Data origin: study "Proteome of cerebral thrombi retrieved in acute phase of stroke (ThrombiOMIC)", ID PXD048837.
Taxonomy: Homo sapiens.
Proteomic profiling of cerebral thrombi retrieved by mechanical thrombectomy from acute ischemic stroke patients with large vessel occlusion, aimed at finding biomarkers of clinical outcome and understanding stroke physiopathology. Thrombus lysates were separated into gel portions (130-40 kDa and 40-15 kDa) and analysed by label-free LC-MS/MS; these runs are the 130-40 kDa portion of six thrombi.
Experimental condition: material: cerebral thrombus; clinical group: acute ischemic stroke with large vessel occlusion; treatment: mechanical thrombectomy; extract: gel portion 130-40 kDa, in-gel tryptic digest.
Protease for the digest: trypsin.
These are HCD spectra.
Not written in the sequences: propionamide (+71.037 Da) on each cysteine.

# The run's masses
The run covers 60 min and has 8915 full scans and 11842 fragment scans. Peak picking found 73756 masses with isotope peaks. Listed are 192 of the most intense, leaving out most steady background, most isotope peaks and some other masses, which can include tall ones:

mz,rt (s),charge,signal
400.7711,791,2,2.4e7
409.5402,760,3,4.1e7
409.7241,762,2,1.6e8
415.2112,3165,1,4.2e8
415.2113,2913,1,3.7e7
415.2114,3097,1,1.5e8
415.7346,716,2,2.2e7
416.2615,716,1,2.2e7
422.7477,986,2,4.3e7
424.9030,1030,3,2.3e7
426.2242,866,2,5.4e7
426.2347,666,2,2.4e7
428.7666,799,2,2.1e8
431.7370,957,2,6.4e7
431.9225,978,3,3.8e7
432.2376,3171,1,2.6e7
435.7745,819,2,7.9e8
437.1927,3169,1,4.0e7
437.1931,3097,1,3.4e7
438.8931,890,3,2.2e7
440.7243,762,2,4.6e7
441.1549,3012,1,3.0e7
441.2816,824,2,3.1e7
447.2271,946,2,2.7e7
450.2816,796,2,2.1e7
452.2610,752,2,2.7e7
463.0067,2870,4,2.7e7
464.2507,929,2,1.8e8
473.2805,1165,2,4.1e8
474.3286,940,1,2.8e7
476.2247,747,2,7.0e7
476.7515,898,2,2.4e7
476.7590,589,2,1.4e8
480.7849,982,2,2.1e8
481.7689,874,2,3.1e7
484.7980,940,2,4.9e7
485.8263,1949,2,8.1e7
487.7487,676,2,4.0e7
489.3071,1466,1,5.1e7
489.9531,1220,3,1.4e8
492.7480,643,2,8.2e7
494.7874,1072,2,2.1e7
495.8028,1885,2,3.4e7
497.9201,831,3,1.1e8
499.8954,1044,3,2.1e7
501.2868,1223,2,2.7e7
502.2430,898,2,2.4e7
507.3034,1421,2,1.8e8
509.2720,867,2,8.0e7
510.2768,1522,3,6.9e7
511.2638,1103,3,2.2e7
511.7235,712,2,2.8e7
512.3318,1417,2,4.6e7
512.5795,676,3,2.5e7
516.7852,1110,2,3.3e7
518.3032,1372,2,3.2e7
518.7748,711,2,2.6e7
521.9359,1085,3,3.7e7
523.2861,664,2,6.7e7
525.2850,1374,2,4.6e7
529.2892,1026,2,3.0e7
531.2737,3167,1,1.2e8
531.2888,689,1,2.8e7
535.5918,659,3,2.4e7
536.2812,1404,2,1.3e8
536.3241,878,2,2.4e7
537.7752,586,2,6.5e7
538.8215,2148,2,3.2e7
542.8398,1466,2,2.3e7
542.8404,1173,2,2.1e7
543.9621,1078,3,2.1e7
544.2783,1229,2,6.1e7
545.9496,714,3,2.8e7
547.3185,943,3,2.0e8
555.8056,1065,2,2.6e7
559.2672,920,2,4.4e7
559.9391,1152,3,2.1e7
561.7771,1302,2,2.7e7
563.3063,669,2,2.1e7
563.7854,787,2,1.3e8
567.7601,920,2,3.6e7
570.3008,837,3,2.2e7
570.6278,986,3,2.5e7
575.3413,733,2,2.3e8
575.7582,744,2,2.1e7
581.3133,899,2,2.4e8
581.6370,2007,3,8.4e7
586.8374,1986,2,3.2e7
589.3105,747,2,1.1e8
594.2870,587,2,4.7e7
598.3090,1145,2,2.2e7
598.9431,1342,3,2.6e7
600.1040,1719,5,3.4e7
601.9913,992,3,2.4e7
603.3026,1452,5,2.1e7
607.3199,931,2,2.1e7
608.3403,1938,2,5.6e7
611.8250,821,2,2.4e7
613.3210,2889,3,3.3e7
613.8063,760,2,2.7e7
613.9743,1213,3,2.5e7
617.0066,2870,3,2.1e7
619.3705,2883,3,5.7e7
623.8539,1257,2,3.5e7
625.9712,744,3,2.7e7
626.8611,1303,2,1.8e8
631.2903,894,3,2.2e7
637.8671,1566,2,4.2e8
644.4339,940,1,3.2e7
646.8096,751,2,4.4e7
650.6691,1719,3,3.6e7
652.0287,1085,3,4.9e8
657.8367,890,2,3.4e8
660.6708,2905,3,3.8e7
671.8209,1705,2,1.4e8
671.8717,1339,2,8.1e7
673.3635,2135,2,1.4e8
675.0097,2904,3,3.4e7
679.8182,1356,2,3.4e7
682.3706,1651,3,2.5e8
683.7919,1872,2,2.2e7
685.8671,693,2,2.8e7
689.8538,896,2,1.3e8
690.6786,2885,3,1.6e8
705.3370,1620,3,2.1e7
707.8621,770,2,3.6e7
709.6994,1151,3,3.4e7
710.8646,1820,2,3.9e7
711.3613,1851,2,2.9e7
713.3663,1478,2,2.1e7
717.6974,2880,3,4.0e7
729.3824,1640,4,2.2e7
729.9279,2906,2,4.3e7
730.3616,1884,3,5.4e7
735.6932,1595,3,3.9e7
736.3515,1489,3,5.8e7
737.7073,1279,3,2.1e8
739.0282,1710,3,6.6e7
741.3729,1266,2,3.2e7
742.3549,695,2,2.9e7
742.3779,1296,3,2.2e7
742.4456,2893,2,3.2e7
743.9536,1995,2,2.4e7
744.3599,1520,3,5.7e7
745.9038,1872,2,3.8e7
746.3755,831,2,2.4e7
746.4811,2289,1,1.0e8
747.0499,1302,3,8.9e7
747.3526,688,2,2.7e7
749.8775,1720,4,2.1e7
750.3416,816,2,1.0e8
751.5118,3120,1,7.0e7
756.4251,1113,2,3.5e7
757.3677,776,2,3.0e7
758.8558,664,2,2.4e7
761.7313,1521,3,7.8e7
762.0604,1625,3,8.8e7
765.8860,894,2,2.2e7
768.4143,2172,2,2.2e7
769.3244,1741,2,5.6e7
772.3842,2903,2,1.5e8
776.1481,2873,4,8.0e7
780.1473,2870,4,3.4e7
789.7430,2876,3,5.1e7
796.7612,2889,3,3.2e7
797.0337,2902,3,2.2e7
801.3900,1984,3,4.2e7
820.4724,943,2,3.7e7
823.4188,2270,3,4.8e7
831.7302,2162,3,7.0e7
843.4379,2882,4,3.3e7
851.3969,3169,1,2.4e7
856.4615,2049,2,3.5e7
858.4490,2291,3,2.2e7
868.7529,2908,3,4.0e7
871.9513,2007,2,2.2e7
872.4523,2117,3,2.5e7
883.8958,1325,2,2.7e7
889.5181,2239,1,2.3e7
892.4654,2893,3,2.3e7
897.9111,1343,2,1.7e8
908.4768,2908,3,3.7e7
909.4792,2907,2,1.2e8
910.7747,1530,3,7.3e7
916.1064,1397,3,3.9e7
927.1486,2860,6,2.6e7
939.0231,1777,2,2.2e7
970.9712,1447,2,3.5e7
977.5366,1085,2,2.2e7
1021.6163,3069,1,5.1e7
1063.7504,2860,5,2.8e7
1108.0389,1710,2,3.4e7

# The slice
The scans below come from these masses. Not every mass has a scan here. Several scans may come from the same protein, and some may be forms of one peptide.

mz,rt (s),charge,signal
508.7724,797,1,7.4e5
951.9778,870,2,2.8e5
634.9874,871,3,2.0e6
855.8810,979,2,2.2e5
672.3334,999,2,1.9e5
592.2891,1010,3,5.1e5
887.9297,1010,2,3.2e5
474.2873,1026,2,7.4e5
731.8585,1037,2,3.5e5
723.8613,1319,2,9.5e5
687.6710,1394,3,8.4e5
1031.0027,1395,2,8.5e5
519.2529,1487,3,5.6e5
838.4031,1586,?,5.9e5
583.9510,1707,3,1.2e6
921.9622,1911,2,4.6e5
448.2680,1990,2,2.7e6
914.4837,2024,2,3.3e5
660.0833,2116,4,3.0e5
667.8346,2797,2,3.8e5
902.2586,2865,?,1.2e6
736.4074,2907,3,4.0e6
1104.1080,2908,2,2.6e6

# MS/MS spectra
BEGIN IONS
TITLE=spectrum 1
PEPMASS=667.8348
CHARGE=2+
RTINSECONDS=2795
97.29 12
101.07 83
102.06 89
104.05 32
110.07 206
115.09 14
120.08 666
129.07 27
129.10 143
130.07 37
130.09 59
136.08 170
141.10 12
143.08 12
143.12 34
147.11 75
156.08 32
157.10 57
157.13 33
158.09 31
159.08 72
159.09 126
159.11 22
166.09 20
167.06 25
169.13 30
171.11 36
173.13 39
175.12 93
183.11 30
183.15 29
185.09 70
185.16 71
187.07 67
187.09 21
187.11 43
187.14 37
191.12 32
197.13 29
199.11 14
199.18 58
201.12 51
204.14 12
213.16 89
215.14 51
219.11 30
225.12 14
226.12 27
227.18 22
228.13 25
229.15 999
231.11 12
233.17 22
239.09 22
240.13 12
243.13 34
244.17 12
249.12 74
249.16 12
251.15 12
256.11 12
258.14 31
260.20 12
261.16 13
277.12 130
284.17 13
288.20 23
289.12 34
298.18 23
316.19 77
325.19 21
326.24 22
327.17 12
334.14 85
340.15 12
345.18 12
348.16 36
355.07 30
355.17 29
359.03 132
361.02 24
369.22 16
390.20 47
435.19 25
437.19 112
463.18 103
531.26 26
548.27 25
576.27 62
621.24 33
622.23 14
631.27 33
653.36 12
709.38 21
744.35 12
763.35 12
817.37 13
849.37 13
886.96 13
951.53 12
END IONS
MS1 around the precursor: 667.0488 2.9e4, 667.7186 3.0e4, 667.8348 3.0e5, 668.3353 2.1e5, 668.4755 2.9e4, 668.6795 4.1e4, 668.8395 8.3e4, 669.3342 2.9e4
Ion assignments:
229.15 → y2 +PL
316.19 → y3 +S
187.07 → b2 +DA
334.14 → b3 +F
463.18 → b4 +E
576.27 → b5 +L
298.18 → y3-H2O
369.22 → y4-H2O
159.08 → a2
435.19 → a4
548.27 → a5
143.12 → internal VA-CO
157.10 → internal SP-CO
159.11 → internal SV-CO
171.11 → internal VA
185.09 → internal SP
187.11 → internal SV
191.12 → internal AF-CO
215.14 → internal EL-CO
219.11 → internal AF
225.12 → internal EL-H2O
240.13 → internal SVA-H2O
243.13 → internal EL
249.12 → internal FE-CO
258.14 → internal SVA
277.12 → internal FE
345.18 → internal SVAS
348.16 → internal AFE
390.20 → internal FEL
102.06 → E immonium
120.08 → F immonium
159.09 → W immonium
Shortlist:
  DAFELWSVASPL: 99%
Protein: Neutrophil collagenase (MMP8, P22894)

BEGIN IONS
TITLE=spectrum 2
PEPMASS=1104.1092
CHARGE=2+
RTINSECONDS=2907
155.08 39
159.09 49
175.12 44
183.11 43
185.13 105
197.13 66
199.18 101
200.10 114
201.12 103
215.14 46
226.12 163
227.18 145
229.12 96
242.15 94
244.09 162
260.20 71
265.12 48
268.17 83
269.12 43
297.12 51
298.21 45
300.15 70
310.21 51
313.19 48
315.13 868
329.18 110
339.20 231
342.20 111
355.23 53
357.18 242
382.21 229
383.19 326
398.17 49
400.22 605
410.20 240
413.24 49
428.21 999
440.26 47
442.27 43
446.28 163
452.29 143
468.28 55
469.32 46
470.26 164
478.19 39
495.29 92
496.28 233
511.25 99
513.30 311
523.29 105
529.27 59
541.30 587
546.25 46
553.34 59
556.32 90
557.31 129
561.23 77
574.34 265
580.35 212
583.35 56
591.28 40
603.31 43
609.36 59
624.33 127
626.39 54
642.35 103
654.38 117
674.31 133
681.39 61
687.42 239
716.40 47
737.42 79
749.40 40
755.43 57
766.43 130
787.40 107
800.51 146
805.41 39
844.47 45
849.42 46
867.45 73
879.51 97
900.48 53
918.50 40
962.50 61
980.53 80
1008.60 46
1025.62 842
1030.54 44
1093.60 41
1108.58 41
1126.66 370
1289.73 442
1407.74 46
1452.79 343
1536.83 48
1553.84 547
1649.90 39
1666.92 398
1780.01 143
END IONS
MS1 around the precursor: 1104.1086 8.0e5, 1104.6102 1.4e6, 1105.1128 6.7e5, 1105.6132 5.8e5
Ion assignments:
260.20 → y2 +LK
446.28 → y3 +W
574.34 → y4 +Q
687.42 → y5 +L
800.51 → y6 +L
1025.62 → y8 +PQ
1126.66 → y9 +T
1289.73 → y10 +Y
1452.79 → y11 +Y
1553.84 → y12 +T
1666.92 → y13 +I
1780.01 → y14 +I
200.10 → b3 +AGA
315.13 → b4 +D
428.21 → b5 +I
541.30 → b6 +I
654.38 → b7 +I
755.43 → b8 +T
918.50 → b9 +Y
556.32 → y4-H2O
557.31 → y4-NH3
1649.90 → y13-NH3
297.12 → b4-H2O
410.20 → b5-H2O
523.29 → b6-H2O
737.42 → b8-H2O
900.48 → b9-H2O
400.22 → a5
513.30 → a6
197.13 → internal IT-H2O
199.18 → internal II-CO
201.12 → internal DI-CO
215.14 → internal IT
226.12 → internal PQ
227.18 → internal II
229.12 → internal DI
242.15 → internal QL
244.09 → internal GAD
265.12 → internal TY
300.15 → internal ADI
339.20 → internal PQL
342.20 → internal DII
355.23 → internal QLL
357.18 → internal GADI
413.24 → internal ADII
452.29 → internal PQLL
580.35 → internal PQLLQ
766.43 → internal PQLLQW
159.09 → W immonium
Shortlist:
  AGADIIITYYTPQLLQWLK: 99%
Protein: Delta-aminolevulinic acid dehydratase (ALAD, P13716)

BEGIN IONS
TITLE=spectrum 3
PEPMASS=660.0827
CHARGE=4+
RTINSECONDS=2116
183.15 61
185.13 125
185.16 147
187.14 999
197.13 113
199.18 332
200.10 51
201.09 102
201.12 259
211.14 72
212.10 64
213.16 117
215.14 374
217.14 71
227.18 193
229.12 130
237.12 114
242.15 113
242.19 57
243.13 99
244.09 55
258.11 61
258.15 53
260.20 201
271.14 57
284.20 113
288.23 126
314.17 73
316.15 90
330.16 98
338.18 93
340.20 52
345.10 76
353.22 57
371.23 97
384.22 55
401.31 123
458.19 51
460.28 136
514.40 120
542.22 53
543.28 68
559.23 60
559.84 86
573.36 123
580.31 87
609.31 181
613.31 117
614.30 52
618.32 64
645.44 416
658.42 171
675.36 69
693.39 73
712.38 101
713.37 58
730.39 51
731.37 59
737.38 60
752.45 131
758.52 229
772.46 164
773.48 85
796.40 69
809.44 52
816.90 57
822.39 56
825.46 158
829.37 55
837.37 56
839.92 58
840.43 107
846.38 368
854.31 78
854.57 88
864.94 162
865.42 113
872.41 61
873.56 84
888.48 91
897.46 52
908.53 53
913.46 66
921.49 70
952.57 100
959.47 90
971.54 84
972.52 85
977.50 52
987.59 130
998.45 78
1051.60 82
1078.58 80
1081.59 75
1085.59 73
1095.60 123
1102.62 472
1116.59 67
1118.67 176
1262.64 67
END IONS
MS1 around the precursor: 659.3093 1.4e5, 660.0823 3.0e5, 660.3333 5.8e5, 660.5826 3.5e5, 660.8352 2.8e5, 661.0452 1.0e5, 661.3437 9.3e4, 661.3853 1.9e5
Ion assignments:
260.20 → y2 +LK
460.28 → y4 +AE
573.36 → y5 +I
772.46 → y7 +AQ
618.32 → y11²⁺
839.92 → y15²⁺
242.19 → b2 +KL
371.23 → b3 +E
543.28 → b5 +GD
846.38 → b8 +STD
959.47 → b9 +L
730.39 → y13-NH3²⁺
353.22 → b3-H2O
840.43 → y15²⁺ 13C
Shortlist:
  KLEGDSTDLSDQIAELQAQIAELK with a sodium ion in place of a proton (+21.982 Da) (unlocalised): 40%
  something else: 60%
Protein: Myosin-9 (MYH9, P35579), if the peptide is right

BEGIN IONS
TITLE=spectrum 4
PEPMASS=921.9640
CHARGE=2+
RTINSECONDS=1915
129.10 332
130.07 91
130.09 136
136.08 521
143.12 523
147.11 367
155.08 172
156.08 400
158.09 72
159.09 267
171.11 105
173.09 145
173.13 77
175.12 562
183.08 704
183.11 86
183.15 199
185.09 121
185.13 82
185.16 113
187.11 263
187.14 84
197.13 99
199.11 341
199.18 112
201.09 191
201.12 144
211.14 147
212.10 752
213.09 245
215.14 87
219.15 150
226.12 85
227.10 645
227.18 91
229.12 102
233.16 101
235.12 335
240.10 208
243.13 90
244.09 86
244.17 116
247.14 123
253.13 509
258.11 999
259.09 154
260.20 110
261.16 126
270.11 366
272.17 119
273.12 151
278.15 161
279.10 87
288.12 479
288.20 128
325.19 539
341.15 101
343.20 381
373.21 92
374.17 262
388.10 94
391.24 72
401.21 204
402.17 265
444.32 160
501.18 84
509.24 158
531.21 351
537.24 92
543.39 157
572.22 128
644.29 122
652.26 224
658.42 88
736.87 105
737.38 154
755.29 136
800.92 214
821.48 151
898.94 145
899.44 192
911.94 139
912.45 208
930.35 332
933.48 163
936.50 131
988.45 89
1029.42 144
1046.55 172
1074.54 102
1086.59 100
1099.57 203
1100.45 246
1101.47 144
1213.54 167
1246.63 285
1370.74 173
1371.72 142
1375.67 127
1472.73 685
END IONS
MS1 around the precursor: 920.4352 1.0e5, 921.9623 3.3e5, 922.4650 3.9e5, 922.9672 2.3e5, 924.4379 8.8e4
Ion assignments:
147.11 → y1 +K
260.20 → y2 +I
444.32 → y4 +AL
543.39 → y5 +V
658.42 → y6 +D
821.48 → y7 +Y
936.50 → y8 +D
1099.57 → y9 +Y
1246.63 → y10 +F
1375.67 → y11 +E
1472.73 → y12 +P
736.87 → y12²⁺
201.09 → b2 +EA
258.11 → b3 +G
129.10 → y1-H2O
130.09 → y1-NH3
183.08 → b2-H2O
240.10 → b3-H2O
173.09 → a2
374.17 → internal PEF
537.24 → internal PEFY
652.26 → internal PEFYD
136.08 → Y immonium
Shortlist:
  EAGIPEFYDYDVALIK: 99%
Protein: Complement factor B (CFB, P00751)

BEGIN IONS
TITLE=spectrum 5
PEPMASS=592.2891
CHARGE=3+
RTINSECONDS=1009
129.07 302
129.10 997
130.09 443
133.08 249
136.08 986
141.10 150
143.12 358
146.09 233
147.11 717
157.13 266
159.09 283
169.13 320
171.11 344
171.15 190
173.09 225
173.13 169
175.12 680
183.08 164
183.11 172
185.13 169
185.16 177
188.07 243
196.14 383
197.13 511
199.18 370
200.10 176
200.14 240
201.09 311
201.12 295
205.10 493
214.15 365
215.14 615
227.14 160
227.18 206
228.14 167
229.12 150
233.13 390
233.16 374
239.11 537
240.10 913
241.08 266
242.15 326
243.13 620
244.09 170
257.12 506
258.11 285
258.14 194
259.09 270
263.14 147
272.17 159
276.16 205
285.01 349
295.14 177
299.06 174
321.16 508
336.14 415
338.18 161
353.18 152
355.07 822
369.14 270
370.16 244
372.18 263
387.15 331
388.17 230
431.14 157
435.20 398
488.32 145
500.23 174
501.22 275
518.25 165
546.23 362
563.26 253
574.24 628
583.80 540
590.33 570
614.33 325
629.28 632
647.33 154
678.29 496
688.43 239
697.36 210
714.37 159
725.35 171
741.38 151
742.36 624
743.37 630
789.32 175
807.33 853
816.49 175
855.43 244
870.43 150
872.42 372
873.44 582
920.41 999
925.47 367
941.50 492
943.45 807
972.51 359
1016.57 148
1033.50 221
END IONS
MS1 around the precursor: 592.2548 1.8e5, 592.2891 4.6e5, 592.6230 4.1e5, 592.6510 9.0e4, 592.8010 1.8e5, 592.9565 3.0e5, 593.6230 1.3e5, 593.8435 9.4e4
Ion assignments:
147.11 → y1 +K
321.16 → y2 +C
435.20 → y3 +N
563.26 → y4 +Q
678.29 → y5 +D
807.33 → y6 +E
920.41 → y7 +L
1033.50 → y8 +I
243.13 → b2 +LE
372.18 → b3 +E
501.22 → b4 +E
629.28 → b5 +Q
742.36 → b6 +I
129.10 → y1-H2O
130.09 → y1-NH3
546.23 → y4-NH3
789.32 → y6-H2O
215.14 → a2
714.37 → a6
369.14 → internal EEQ-H2O
387.15 → internal EEQ
500.23 → internal EEQI
Shortlist:
  LEEEQIILEDQNCK: 99%
Protein: Myosin-9 (MYH9, P35579)

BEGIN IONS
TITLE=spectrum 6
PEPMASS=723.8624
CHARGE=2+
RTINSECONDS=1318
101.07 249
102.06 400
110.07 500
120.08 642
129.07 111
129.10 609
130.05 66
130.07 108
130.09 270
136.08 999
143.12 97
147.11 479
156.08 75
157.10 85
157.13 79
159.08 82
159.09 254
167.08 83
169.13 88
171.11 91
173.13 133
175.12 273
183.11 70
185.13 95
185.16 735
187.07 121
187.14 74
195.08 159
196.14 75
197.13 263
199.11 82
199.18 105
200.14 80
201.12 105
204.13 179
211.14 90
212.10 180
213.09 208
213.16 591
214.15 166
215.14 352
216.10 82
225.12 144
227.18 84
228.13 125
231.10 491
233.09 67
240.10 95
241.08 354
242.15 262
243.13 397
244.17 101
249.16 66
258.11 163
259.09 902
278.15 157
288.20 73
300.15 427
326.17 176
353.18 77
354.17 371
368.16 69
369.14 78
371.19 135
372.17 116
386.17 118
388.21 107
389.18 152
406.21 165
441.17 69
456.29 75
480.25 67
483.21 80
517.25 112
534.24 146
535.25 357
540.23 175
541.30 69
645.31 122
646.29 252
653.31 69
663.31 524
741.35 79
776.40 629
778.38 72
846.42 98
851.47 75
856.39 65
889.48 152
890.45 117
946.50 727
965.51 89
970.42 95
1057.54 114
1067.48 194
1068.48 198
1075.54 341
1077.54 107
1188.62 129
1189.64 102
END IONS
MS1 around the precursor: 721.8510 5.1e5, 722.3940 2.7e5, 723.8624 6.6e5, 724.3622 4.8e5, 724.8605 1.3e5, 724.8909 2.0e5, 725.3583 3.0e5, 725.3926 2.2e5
Ion assignments:
147.11 → y1 +K
278.15 → y2 +M
406.21 → y3 +Q
535.25 → y4 +E
663.31 → y5 +Q
776.40 → y6 +I
889.48 → y7 +L
946.50 → y8 +G
1075.54 → y9 +E
1188.62 → y10 +L
259.09 → b2 +EE
372.17 → b3 +L
129.10 → y1-H2O
130.09 → y1-NH3
389.18 → y3-NH3
517.25 → y4-H2O
645.31 → y5-H2O
646.29 → y5-NH3
1057.54 → y9-H2O
241.08 → b2-H2O
354.17 → b3-H2O
483.21 → b4-H2O
540.23 → b5-H2O
653.31 → b6-H2O
102.06 → a1
231.10 → a2
300.15 → internal LEG
353.18 → internal IQE-H2O
368.16 → internal QEQ-H2O
371.19 → internal IQE
386.17 → internal QEQ
101.07 → Q immonium
Shortlist:
  EELEGLIQEQMK: 99%
Protein: Beta-adducin (ADD2, P35612)

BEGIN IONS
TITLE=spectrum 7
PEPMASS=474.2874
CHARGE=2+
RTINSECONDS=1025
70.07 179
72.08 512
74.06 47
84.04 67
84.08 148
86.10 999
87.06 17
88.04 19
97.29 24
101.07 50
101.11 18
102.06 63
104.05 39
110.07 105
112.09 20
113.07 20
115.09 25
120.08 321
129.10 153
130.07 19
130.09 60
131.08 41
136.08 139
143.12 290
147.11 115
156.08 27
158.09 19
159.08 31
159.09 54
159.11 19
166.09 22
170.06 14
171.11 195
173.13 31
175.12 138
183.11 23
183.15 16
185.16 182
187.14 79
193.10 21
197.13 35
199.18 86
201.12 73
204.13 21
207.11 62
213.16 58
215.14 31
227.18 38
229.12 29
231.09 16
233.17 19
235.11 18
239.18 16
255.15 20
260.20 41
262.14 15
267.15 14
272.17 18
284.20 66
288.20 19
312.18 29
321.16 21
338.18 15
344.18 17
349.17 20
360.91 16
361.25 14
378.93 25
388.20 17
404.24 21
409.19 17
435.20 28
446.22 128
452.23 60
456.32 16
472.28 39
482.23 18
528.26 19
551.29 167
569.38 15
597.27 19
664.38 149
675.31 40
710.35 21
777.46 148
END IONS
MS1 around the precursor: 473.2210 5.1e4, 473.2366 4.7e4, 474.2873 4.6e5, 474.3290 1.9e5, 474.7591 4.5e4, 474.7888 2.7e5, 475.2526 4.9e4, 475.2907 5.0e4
Ion assignments:
175.12 → y1 +R
338.18 → y2 +Y
452.23 → y3 +N
551.29 → y4 +V
664.38 → y5 +L
777.46 → y6 +L
171.11 → b2 +AV
284.20 → b3 +L
158.09 → y1-NH3
321.16 → y2-NH3
435.20 → y3-NH3
143.12 → a2
185.16 → internal VL-CO
199.18 → internal LL-CO
213.16 → internal VL
227.18 → internal LL
72.08 → V immonium
86.10 → L/I immonium
87.06 → N immonium
112.09 → R-NH3 immonium
136.08 → Y immonium
Shortlist:
  AVLLVNYR: 99%
Protein: Acylamino-acid-releasing enzyme (APEH, P13798)

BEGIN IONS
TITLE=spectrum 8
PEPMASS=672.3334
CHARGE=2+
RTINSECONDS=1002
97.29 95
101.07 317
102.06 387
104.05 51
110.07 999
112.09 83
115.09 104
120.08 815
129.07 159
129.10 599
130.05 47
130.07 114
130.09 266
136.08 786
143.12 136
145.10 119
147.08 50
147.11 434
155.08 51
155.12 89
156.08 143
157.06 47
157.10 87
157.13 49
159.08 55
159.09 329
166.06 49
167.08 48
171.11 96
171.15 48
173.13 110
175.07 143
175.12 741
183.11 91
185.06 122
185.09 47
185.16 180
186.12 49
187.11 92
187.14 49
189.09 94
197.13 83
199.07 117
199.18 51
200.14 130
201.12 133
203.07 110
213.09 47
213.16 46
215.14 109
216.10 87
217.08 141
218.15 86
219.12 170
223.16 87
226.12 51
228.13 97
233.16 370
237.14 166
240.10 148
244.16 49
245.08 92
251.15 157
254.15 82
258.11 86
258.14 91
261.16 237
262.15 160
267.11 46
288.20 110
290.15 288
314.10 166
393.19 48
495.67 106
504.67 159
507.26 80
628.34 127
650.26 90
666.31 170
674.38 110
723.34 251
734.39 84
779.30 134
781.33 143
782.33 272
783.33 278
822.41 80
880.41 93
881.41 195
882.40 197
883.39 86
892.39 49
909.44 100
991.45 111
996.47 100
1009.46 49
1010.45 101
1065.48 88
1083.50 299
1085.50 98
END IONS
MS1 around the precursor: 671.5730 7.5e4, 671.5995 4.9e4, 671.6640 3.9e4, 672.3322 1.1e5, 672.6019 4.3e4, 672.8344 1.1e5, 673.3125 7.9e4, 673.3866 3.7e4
Ion assignments:
175.12 → y1 +R
507.26 → y4 +GFQ
723.34 → y6 +SE
822.41 → y7 +V
909.44 → y8 +S
996.47 → y9 +S
1083.50 → y10 +S
261.16 → b2 +LF
1065.48 → y10-H2O
233.16 → a2
101.07 → Q immonium
102.06 → E immonium
112.09 → R-NH3 immonium
120.08 → F immonium
Shortlist:
  LFSSSVSEGFQR: 99%
Protein: Endoplasmic reticulum membrane adapter protein XK (XK, P51811)

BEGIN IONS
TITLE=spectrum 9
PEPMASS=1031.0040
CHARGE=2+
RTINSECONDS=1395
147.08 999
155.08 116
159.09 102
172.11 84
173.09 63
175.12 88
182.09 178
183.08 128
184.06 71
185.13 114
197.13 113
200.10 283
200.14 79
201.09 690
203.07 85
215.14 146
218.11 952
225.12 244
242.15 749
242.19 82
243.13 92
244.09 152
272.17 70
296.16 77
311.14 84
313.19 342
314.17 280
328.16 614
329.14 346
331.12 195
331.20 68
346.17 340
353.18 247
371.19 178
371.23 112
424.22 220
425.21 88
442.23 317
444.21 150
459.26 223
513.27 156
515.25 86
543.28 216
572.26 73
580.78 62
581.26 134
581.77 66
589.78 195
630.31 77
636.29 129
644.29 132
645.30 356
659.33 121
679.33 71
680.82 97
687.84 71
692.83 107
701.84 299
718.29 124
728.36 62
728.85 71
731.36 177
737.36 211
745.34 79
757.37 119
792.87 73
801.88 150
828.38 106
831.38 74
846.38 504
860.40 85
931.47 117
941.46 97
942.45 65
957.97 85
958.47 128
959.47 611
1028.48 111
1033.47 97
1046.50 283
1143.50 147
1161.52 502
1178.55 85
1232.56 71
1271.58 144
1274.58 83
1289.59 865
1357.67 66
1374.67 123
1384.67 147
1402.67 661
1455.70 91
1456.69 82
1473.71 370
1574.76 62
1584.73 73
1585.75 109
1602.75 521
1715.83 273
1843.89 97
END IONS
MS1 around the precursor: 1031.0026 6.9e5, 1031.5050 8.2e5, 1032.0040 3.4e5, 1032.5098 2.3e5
Ion assignments:
147.08 → y1 +Q
218.11 → y2 +A
346.17 → y3 +Q
459.26 → y4 +L
659.33 → y6 +AE
242.19 → b2 +KL
543.28 → b5 +EGD
630.31 → b6 +S
731.36 → b7 +T
846.38 → b8 +D
959.47 → b9 +L
1046.50 → b10 +S
1161.52 → b11 +D
581.26 → b11²⁺
1289.59 → b12 +Q
645.30 → b12²⁺
1402.67 → b13 +I
701.84 → b13²⁺
1473.71 → b14 +A
737.36 → b14²⁺
1602.75 → b15 +E
801.88 → b15²⁺
1715.83 → b16 +L
1843.89 → b17 +Q
957.97 → b18²⁺ +A
200.10 → y2-H2O
201.09 → y2-NH3
328.16 → y3-H2O
329.14 → y3-NH3
442.23 → y4-NH3
828.38 → b8-H2O
941.46 → b9-H2O
942.45 → b9-NH3
1028.48 → b10-H2O
572.26 → b11-H2O²⁺
1271.58 → b12-H2O
636.29 → b12-H2O²⁺
1384.67 → b13-H2O
692.83 → b13-H2O²⁺
1455.70 → b14-H2O
1456.69 → b14-NH3
728.36 → b14-H2O²⁺
728.85 → b14-NH3²⁺
1584.73 → b15-H2O
792.87 → b15-H2O²⁺
1374.67 → a13
1574.76 → a15
185.13 → internal IA
203.07 → internal DS
215.14 → internal LE-CO
225.12 → internal LE-H2O
242.15 → internal QI
243.13 → internal LE
244.09 → internal DQ
296.16 → internal IAE-H2O
313.19 → internal QIA
314.17 → internal IAE
331.12 → internal SDQ
353.18 → internal ELQ-H2O
371.19 → internal ELQ
444.21 → internal LSDQ
958.47 → b18²⁺ 13C
1585.75 → b15-H2O 13C
Shortlist:
  KLEGDSTDLSDQIAELQAQ: 99%
Protein: Myosin-9 (MYH9, P35579)

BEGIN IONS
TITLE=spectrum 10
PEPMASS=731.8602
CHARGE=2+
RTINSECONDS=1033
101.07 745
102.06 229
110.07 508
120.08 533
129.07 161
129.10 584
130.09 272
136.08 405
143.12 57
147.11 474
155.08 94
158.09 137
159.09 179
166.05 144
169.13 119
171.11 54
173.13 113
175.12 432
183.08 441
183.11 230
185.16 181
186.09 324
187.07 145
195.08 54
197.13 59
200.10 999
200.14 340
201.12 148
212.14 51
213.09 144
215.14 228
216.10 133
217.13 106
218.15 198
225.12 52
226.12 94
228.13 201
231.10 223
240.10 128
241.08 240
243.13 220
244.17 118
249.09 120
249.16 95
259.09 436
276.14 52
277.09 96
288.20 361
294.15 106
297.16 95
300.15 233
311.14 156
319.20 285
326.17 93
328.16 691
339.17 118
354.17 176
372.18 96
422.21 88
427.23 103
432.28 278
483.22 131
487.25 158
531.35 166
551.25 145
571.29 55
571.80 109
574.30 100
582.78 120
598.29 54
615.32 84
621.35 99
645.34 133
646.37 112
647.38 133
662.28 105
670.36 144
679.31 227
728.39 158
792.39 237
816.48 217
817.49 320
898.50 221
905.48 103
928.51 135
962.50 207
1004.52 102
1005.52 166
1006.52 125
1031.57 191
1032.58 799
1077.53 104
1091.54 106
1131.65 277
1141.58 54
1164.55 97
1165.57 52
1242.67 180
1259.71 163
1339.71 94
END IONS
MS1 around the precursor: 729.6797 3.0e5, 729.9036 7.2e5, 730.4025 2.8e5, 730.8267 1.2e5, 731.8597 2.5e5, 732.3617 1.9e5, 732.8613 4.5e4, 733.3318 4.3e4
Relative to scan 6, the neutral mass is about 16.00 Da heavier. The peaks in common include that scan's b2, b3 and y1. Shifted by that mass: scan 6's y2 to 294.15, y3 to 422.21, y4 to 551.25, y5 to 679.31, y6 to 792.39.
Ion assignments:
147.11 → y1 +K
294.15 → y2 +M(ox)
422.21 → y3 +Q
551.25 → y4 +E
679.31 → y5 +Q
792.39 → y6 +I
905.48 → y7 +L
962.50 → y8 +G
1091.54 → y9 +E
259.09 → b2 +EE
372.18 → b3 +L
129.10 → y1-H2O
130.09 → y1-NH3
276.14 → y2-H2O
487.25 → y4-CH4SO
662.28 → y5-NH3
898.50 → y8-CH4SO
241.08 → b2-H2O
354.17 → b3-H2O
102.06 → a1
231.10 → a2
101.07 → Q immonium
Shortlist:
  EELEGLIQEQM(ox)K: 99%
Protein: Beta-adducin (ADD2, P35612)

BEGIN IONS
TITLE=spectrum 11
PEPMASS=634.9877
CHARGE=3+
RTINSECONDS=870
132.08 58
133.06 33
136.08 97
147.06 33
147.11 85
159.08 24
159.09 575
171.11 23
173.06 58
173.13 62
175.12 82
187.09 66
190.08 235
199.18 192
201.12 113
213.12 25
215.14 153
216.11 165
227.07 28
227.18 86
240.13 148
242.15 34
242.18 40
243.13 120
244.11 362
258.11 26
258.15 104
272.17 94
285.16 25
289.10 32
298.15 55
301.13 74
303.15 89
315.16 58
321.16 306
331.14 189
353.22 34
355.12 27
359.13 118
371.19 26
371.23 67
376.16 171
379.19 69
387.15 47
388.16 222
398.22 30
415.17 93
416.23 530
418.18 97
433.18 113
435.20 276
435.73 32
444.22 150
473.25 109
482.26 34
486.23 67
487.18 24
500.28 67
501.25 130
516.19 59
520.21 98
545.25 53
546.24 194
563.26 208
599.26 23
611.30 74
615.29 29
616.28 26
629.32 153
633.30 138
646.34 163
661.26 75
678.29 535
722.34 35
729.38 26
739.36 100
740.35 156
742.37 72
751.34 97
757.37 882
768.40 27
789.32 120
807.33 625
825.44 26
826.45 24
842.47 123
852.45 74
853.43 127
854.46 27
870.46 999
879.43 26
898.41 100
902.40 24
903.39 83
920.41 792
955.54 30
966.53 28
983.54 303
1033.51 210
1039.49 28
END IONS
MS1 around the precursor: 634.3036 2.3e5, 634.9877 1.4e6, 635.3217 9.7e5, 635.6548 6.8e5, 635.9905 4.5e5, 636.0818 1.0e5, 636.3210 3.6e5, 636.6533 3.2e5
Against scan 5, the neutral mass is about 128.10 Da heavier. Recurring here: that scan's y1, y2, y3, y4, y5, y6, y7 and y8. Moved by the same mass: that scan's b2 to 371.23 (b3 here), b3 to 500.28 (b4 here), b4 to 629.32 (b5 here), b5 to 757.37 (b6 here), b6 to 870.46 (b7 here).
Ion assignments:
147.11 → y1 +K
321.16 → y2 +C
435.20 → y3 +N
563.26 → y4 +Q
678.29 → y5 +D
807.33 → y6 +E
920.41 → y7 +L
1033.51 → y8 +I
242.18 → b2 +KL
371.23 → b3 +E
500.28 → b4 +E
629.32 → b5 +E
315.16 → b5²⁺
757.37 → b6 +Q
379.19 → b6²⁺
870.46 → b7 +I
435.73 → b7²⁺
983.54 → b8 +I
418.18 → y3-NH3
545.25 → y4-H2O
546.24 → y4-NH3
661.26 → y5-NH3
331.14 → y5-NH3²⁺
789.32 → y6-H2O
902.40 → y7-H2O
903.39 → y7-NH3
353.22 → b3-H2O
482.26 → b4-H2O
611.30 → b5-H2O
739.36 → b6-H2O
740.35 → b6-NH3
852.45 → b7-H2O
853.43 → b7-NH3
966.53 → b8-NH3
729.38 → a6
842.47 → a7
199.18 → internal II-CO
215.14 → internal LE-CO
227.18 → internal II
242.15 → internal QI
243.13 → internal LE
258.11 → internal EQ
289.10 → internal NC
387.15 → internal EEQ
487.18 → internal EDQN
516.19 → internal EEEQ
Shortlist:
  KLEEEQIILEDQNCK: 99%
Protein: Myosin-9 (MYH9, P35579)

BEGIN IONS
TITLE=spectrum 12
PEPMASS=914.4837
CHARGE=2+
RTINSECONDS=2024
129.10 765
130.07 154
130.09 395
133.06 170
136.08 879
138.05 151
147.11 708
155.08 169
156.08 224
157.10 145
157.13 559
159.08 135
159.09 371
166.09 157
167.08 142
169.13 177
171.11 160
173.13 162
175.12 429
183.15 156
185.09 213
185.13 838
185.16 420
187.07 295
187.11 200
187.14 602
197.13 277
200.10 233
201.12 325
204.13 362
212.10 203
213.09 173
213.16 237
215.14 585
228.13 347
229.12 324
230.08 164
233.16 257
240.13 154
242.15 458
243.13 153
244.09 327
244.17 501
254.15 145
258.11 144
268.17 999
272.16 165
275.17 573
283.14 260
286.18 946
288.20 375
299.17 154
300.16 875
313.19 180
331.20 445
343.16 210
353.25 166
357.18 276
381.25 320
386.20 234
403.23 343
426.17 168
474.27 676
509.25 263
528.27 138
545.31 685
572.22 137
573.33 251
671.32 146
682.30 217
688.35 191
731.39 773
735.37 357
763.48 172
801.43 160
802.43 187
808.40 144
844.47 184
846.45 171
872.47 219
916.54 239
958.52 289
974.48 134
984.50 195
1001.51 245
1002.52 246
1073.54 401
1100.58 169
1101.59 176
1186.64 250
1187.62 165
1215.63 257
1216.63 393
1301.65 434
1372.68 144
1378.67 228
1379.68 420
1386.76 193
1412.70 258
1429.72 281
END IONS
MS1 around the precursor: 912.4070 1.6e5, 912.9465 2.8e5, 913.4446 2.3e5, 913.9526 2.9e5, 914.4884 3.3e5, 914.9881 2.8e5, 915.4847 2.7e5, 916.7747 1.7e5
Ion assignments:
147.11 → y1 +K
204.13 → y2 +G
275.17 → y3 +A
403.23 → y4 +Q
474.27 → y5 +A
545.31 → y6 +A
731.39 → y7 +W
844.47 → y8 +I
958.52 → y9 +N
1073.54 → y10 +D
1186.64 → y11 +L
1301.65 → y12 +D
1429.72 → y13 +Q
185.13 → b2 +AL
286.18 → b3 +T
984.50 → b9
129.10 → y1-H2O
130.09 → y1-NH3
187.11 → y2-NH3
386.20 → y4-NH3
1412.70 → y13-NH3
268.17 → b3-H2O
381.25 → b4-H2O
157.13 → a2
343.16 → internal LDN
357.18 → internal LQD
159.09 → W immonium
Shortlist:
  ALTLQDLDNIWAAQAGK: 99%
Protein: Ubiquitin carboxyl-terminal hydrolase 9X (USP9X, Q93008) (or a close relative)
Looks chimeric with: ADLFYDVEALDLESPK (2+, m/z 912.95): b2 187.07, y2 244.17, b3 300.16, y3 331.20, y6 688.35, y8 872.47, y9 1001.51, y10 1100.58, y12 1378.67

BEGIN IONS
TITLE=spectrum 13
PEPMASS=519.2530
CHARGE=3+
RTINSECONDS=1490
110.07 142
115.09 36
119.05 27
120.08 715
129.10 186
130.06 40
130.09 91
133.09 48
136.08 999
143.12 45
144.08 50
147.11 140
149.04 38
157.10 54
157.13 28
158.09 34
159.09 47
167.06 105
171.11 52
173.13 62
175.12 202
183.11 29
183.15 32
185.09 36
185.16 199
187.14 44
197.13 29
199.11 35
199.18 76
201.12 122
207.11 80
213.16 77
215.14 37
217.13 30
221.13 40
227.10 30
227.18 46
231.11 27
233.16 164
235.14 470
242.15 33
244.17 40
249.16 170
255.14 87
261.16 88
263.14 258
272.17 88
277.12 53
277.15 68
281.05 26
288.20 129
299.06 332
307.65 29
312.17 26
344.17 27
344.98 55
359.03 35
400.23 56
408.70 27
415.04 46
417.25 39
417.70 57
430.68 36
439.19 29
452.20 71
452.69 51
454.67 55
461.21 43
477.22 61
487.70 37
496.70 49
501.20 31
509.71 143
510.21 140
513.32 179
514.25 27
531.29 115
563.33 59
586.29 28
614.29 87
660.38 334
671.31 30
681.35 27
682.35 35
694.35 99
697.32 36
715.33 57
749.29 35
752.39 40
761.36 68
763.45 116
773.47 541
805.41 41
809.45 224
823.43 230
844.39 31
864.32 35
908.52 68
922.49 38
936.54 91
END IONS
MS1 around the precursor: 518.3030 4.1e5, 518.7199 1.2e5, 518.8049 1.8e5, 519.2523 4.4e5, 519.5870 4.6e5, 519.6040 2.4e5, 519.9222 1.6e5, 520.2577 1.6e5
Ion assignments: nothing assigned
Shortlist: unknown
Seems to contain ions of: VYLFLQPR (2+, m/z 518.30): y1 175.12, b2 263.14, y2 272.17, y3 400.23, y4 513.32, y5 660.38, y6 773.47, y7 936.54

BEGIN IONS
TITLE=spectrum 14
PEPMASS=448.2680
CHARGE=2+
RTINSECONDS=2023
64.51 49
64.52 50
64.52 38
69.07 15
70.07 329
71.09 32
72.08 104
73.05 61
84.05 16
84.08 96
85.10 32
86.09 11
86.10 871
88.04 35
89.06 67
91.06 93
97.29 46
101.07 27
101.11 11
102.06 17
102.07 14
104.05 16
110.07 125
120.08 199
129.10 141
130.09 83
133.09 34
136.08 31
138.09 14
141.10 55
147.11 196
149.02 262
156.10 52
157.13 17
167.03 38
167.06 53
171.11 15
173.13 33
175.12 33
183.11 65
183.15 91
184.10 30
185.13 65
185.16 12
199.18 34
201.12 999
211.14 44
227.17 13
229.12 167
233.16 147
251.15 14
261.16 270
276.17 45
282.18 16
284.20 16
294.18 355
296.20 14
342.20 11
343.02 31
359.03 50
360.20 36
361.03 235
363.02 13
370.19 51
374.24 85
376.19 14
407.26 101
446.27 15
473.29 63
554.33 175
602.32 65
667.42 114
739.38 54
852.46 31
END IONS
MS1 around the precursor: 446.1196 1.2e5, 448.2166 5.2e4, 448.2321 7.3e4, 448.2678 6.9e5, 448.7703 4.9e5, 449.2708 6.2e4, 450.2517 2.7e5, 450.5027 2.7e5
Ion assignments:
147.11 → y1 +K
294.18 → y2 +F
407.26 → y3 +L
554.33 → y4 +F
667.42 → y5 +I
229.12 → b2 +DL
342.20 → b3 +I
129.10 → y1-H2O
130.09 → y1-NH3
276.17 → y2-H2O
88.04 → a1
201.12 → a2
199.18 → internal LI-CO
227.17 → internal LI
233.16 → internal IF-CO
261.16 → internal IF
374.24 → internal LIF
84.08 → K-NH3 immonium
86.10 → L/I immonium
101.11 → K immonium
120.08 → F immonium
Shortlist:
  DLIFLFK: 98%
Protein: Neutrophil collagenase (MMP8, P22894)

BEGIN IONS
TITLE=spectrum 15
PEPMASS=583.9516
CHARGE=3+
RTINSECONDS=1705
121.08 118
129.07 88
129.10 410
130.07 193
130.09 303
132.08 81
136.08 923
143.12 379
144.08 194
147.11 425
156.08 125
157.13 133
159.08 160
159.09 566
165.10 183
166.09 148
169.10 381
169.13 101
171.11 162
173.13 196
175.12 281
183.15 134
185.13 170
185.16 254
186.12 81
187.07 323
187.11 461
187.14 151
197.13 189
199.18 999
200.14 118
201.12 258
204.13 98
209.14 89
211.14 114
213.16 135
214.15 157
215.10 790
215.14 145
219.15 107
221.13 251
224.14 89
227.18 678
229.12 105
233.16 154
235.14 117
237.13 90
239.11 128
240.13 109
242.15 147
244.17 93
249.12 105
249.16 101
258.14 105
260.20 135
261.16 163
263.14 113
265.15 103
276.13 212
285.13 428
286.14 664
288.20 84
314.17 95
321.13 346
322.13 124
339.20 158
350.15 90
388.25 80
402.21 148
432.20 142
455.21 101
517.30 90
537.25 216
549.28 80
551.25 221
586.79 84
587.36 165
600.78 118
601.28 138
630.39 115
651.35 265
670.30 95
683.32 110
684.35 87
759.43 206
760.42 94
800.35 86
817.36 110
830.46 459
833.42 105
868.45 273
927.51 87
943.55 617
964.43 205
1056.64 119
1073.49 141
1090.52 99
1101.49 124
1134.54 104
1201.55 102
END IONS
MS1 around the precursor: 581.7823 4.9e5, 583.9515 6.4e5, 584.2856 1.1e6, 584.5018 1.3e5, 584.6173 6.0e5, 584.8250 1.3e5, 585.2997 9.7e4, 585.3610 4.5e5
Ion assignments:
166.09 → y1 +F
265.15 → y2 +V
402.21 → y3 +H
549.28 → y4 +F
833.42 → y6 +HF
1090.52 → y8 +QE
683.32 → y10²⁺ +FQ
215.10 → b2 +VD
286.14 → b3 +A
1201.55 → b10
601.28 → b10²⁺
1073.49 → y8-NH3
537.25 → y8-NH3²⁺
600.78 → y9-H2O²⁺
187.11 → a2
258.14 → a3
Shortlist:
  VDAVFQQEHFFHVF: 99%
Protein: Neutrophil collagenase (MMP8, P22894)

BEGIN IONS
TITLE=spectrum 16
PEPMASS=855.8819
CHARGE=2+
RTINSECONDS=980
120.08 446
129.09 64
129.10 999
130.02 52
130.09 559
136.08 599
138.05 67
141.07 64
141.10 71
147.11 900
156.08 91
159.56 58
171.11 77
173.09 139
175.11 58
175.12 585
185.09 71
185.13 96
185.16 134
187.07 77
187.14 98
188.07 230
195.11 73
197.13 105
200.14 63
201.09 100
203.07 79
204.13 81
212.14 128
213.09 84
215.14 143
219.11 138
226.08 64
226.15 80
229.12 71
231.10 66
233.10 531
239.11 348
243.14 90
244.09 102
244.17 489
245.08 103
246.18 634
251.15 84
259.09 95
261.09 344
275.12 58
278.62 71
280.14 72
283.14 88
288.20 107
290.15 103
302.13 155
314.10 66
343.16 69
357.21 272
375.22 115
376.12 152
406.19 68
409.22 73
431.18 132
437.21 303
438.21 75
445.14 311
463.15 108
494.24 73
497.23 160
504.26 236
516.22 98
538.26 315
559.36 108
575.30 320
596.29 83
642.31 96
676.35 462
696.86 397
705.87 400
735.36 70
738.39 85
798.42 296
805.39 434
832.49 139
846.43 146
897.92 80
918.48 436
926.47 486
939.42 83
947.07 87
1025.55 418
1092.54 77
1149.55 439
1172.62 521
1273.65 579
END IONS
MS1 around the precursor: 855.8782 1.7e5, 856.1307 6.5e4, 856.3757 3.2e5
Ion assignments:
147.11 → y1 +K
246.18 → y2 +V
375.22 → y3 +E
504.26 → y4 +E
575.30 → y5 +A
676.35 → y6 +T
805.39 → y7 +E
918.48 → y8 +L
1092.54 → y9 +C
1149.55 → y10 +G
261.09 → b2 +ME
376.12 → b3 +D
463.15 → b4 +S
129.10 → y1-H2O
130.09 → y1-NH3
357.21 → y3-H2O
538.26 → y9-NH3²⁺
445.14 → b4-H2O
233.10 → a2
302.13 → internal DSV
431.18 → internal EDSV
Shortlist:
  MEDSVGCLETAEEVK: 99%
Protein: Myosin-9 (MYH9, P35579)

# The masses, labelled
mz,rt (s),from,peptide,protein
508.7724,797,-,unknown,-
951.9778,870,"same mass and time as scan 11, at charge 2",KLEEEQIILEDQNCK,MYH9
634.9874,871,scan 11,KLEEEQIILEDQNCK,MYH9
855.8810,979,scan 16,MEDSVGCLETAEEVK,MYH9
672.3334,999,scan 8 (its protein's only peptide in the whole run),LFSSSVSEGFQR,XK (rests on one peptide)
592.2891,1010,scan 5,LEEEQIILEDQNCK,MYH9
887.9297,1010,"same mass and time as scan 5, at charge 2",LEEEQIILEDQNCK,MYH9
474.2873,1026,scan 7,AVLLVNYR,APEH
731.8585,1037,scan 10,EELEGLIQEQM(ox)K,ADD2
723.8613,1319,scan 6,EELEGLIQEQMK,ADD2
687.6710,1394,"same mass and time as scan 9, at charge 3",KLEGDSTDLSDQIAELQAQ,MYH9
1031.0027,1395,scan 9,KLEGDSTDLSDQIAELQAQ,MYH9
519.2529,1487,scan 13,unknown,-
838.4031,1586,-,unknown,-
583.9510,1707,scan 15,VDAVFQQEHFFHVF,MMP8
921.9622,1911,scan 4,EAGIPEFYDYDVALIK,CFB
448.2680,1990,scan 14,DLIFLFK,MMP8
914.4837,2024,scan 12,ALTLQDLDNIWAAQAGK,USP9X (or a close relative)
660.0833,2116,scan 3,KLEGDSTDLSDQIAELQAQIAELK + a sodium ion in place of a proton (+21.982 Da) (site open) (only a guess),"MYH9, if the peptide is right"
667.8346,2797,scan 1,DAFELWSVASPL,MMP8
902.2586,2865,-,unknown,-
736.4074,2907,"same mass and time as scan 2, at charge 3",AGADIIITYYTPQLLQWLK,ALAD
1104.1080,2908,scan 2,AGADIIITYYTPQLLQWLK,ALAD

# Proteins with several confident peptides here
- Scans 1, 14 and 15: 3 peptides of Neutrophil collagenase (MMP8, P22894). These scans cover residues 135-146, 339-345 and 424-437 of its 467 residues.
- Scans 5, 9, 11 and 16: 4 peptides of Myosin-9 (MYH9, P35579). These scans cover residues 975-989, 1052-1070 and 1373-1387 of its 1960 residues. Scan 3 may belong here too.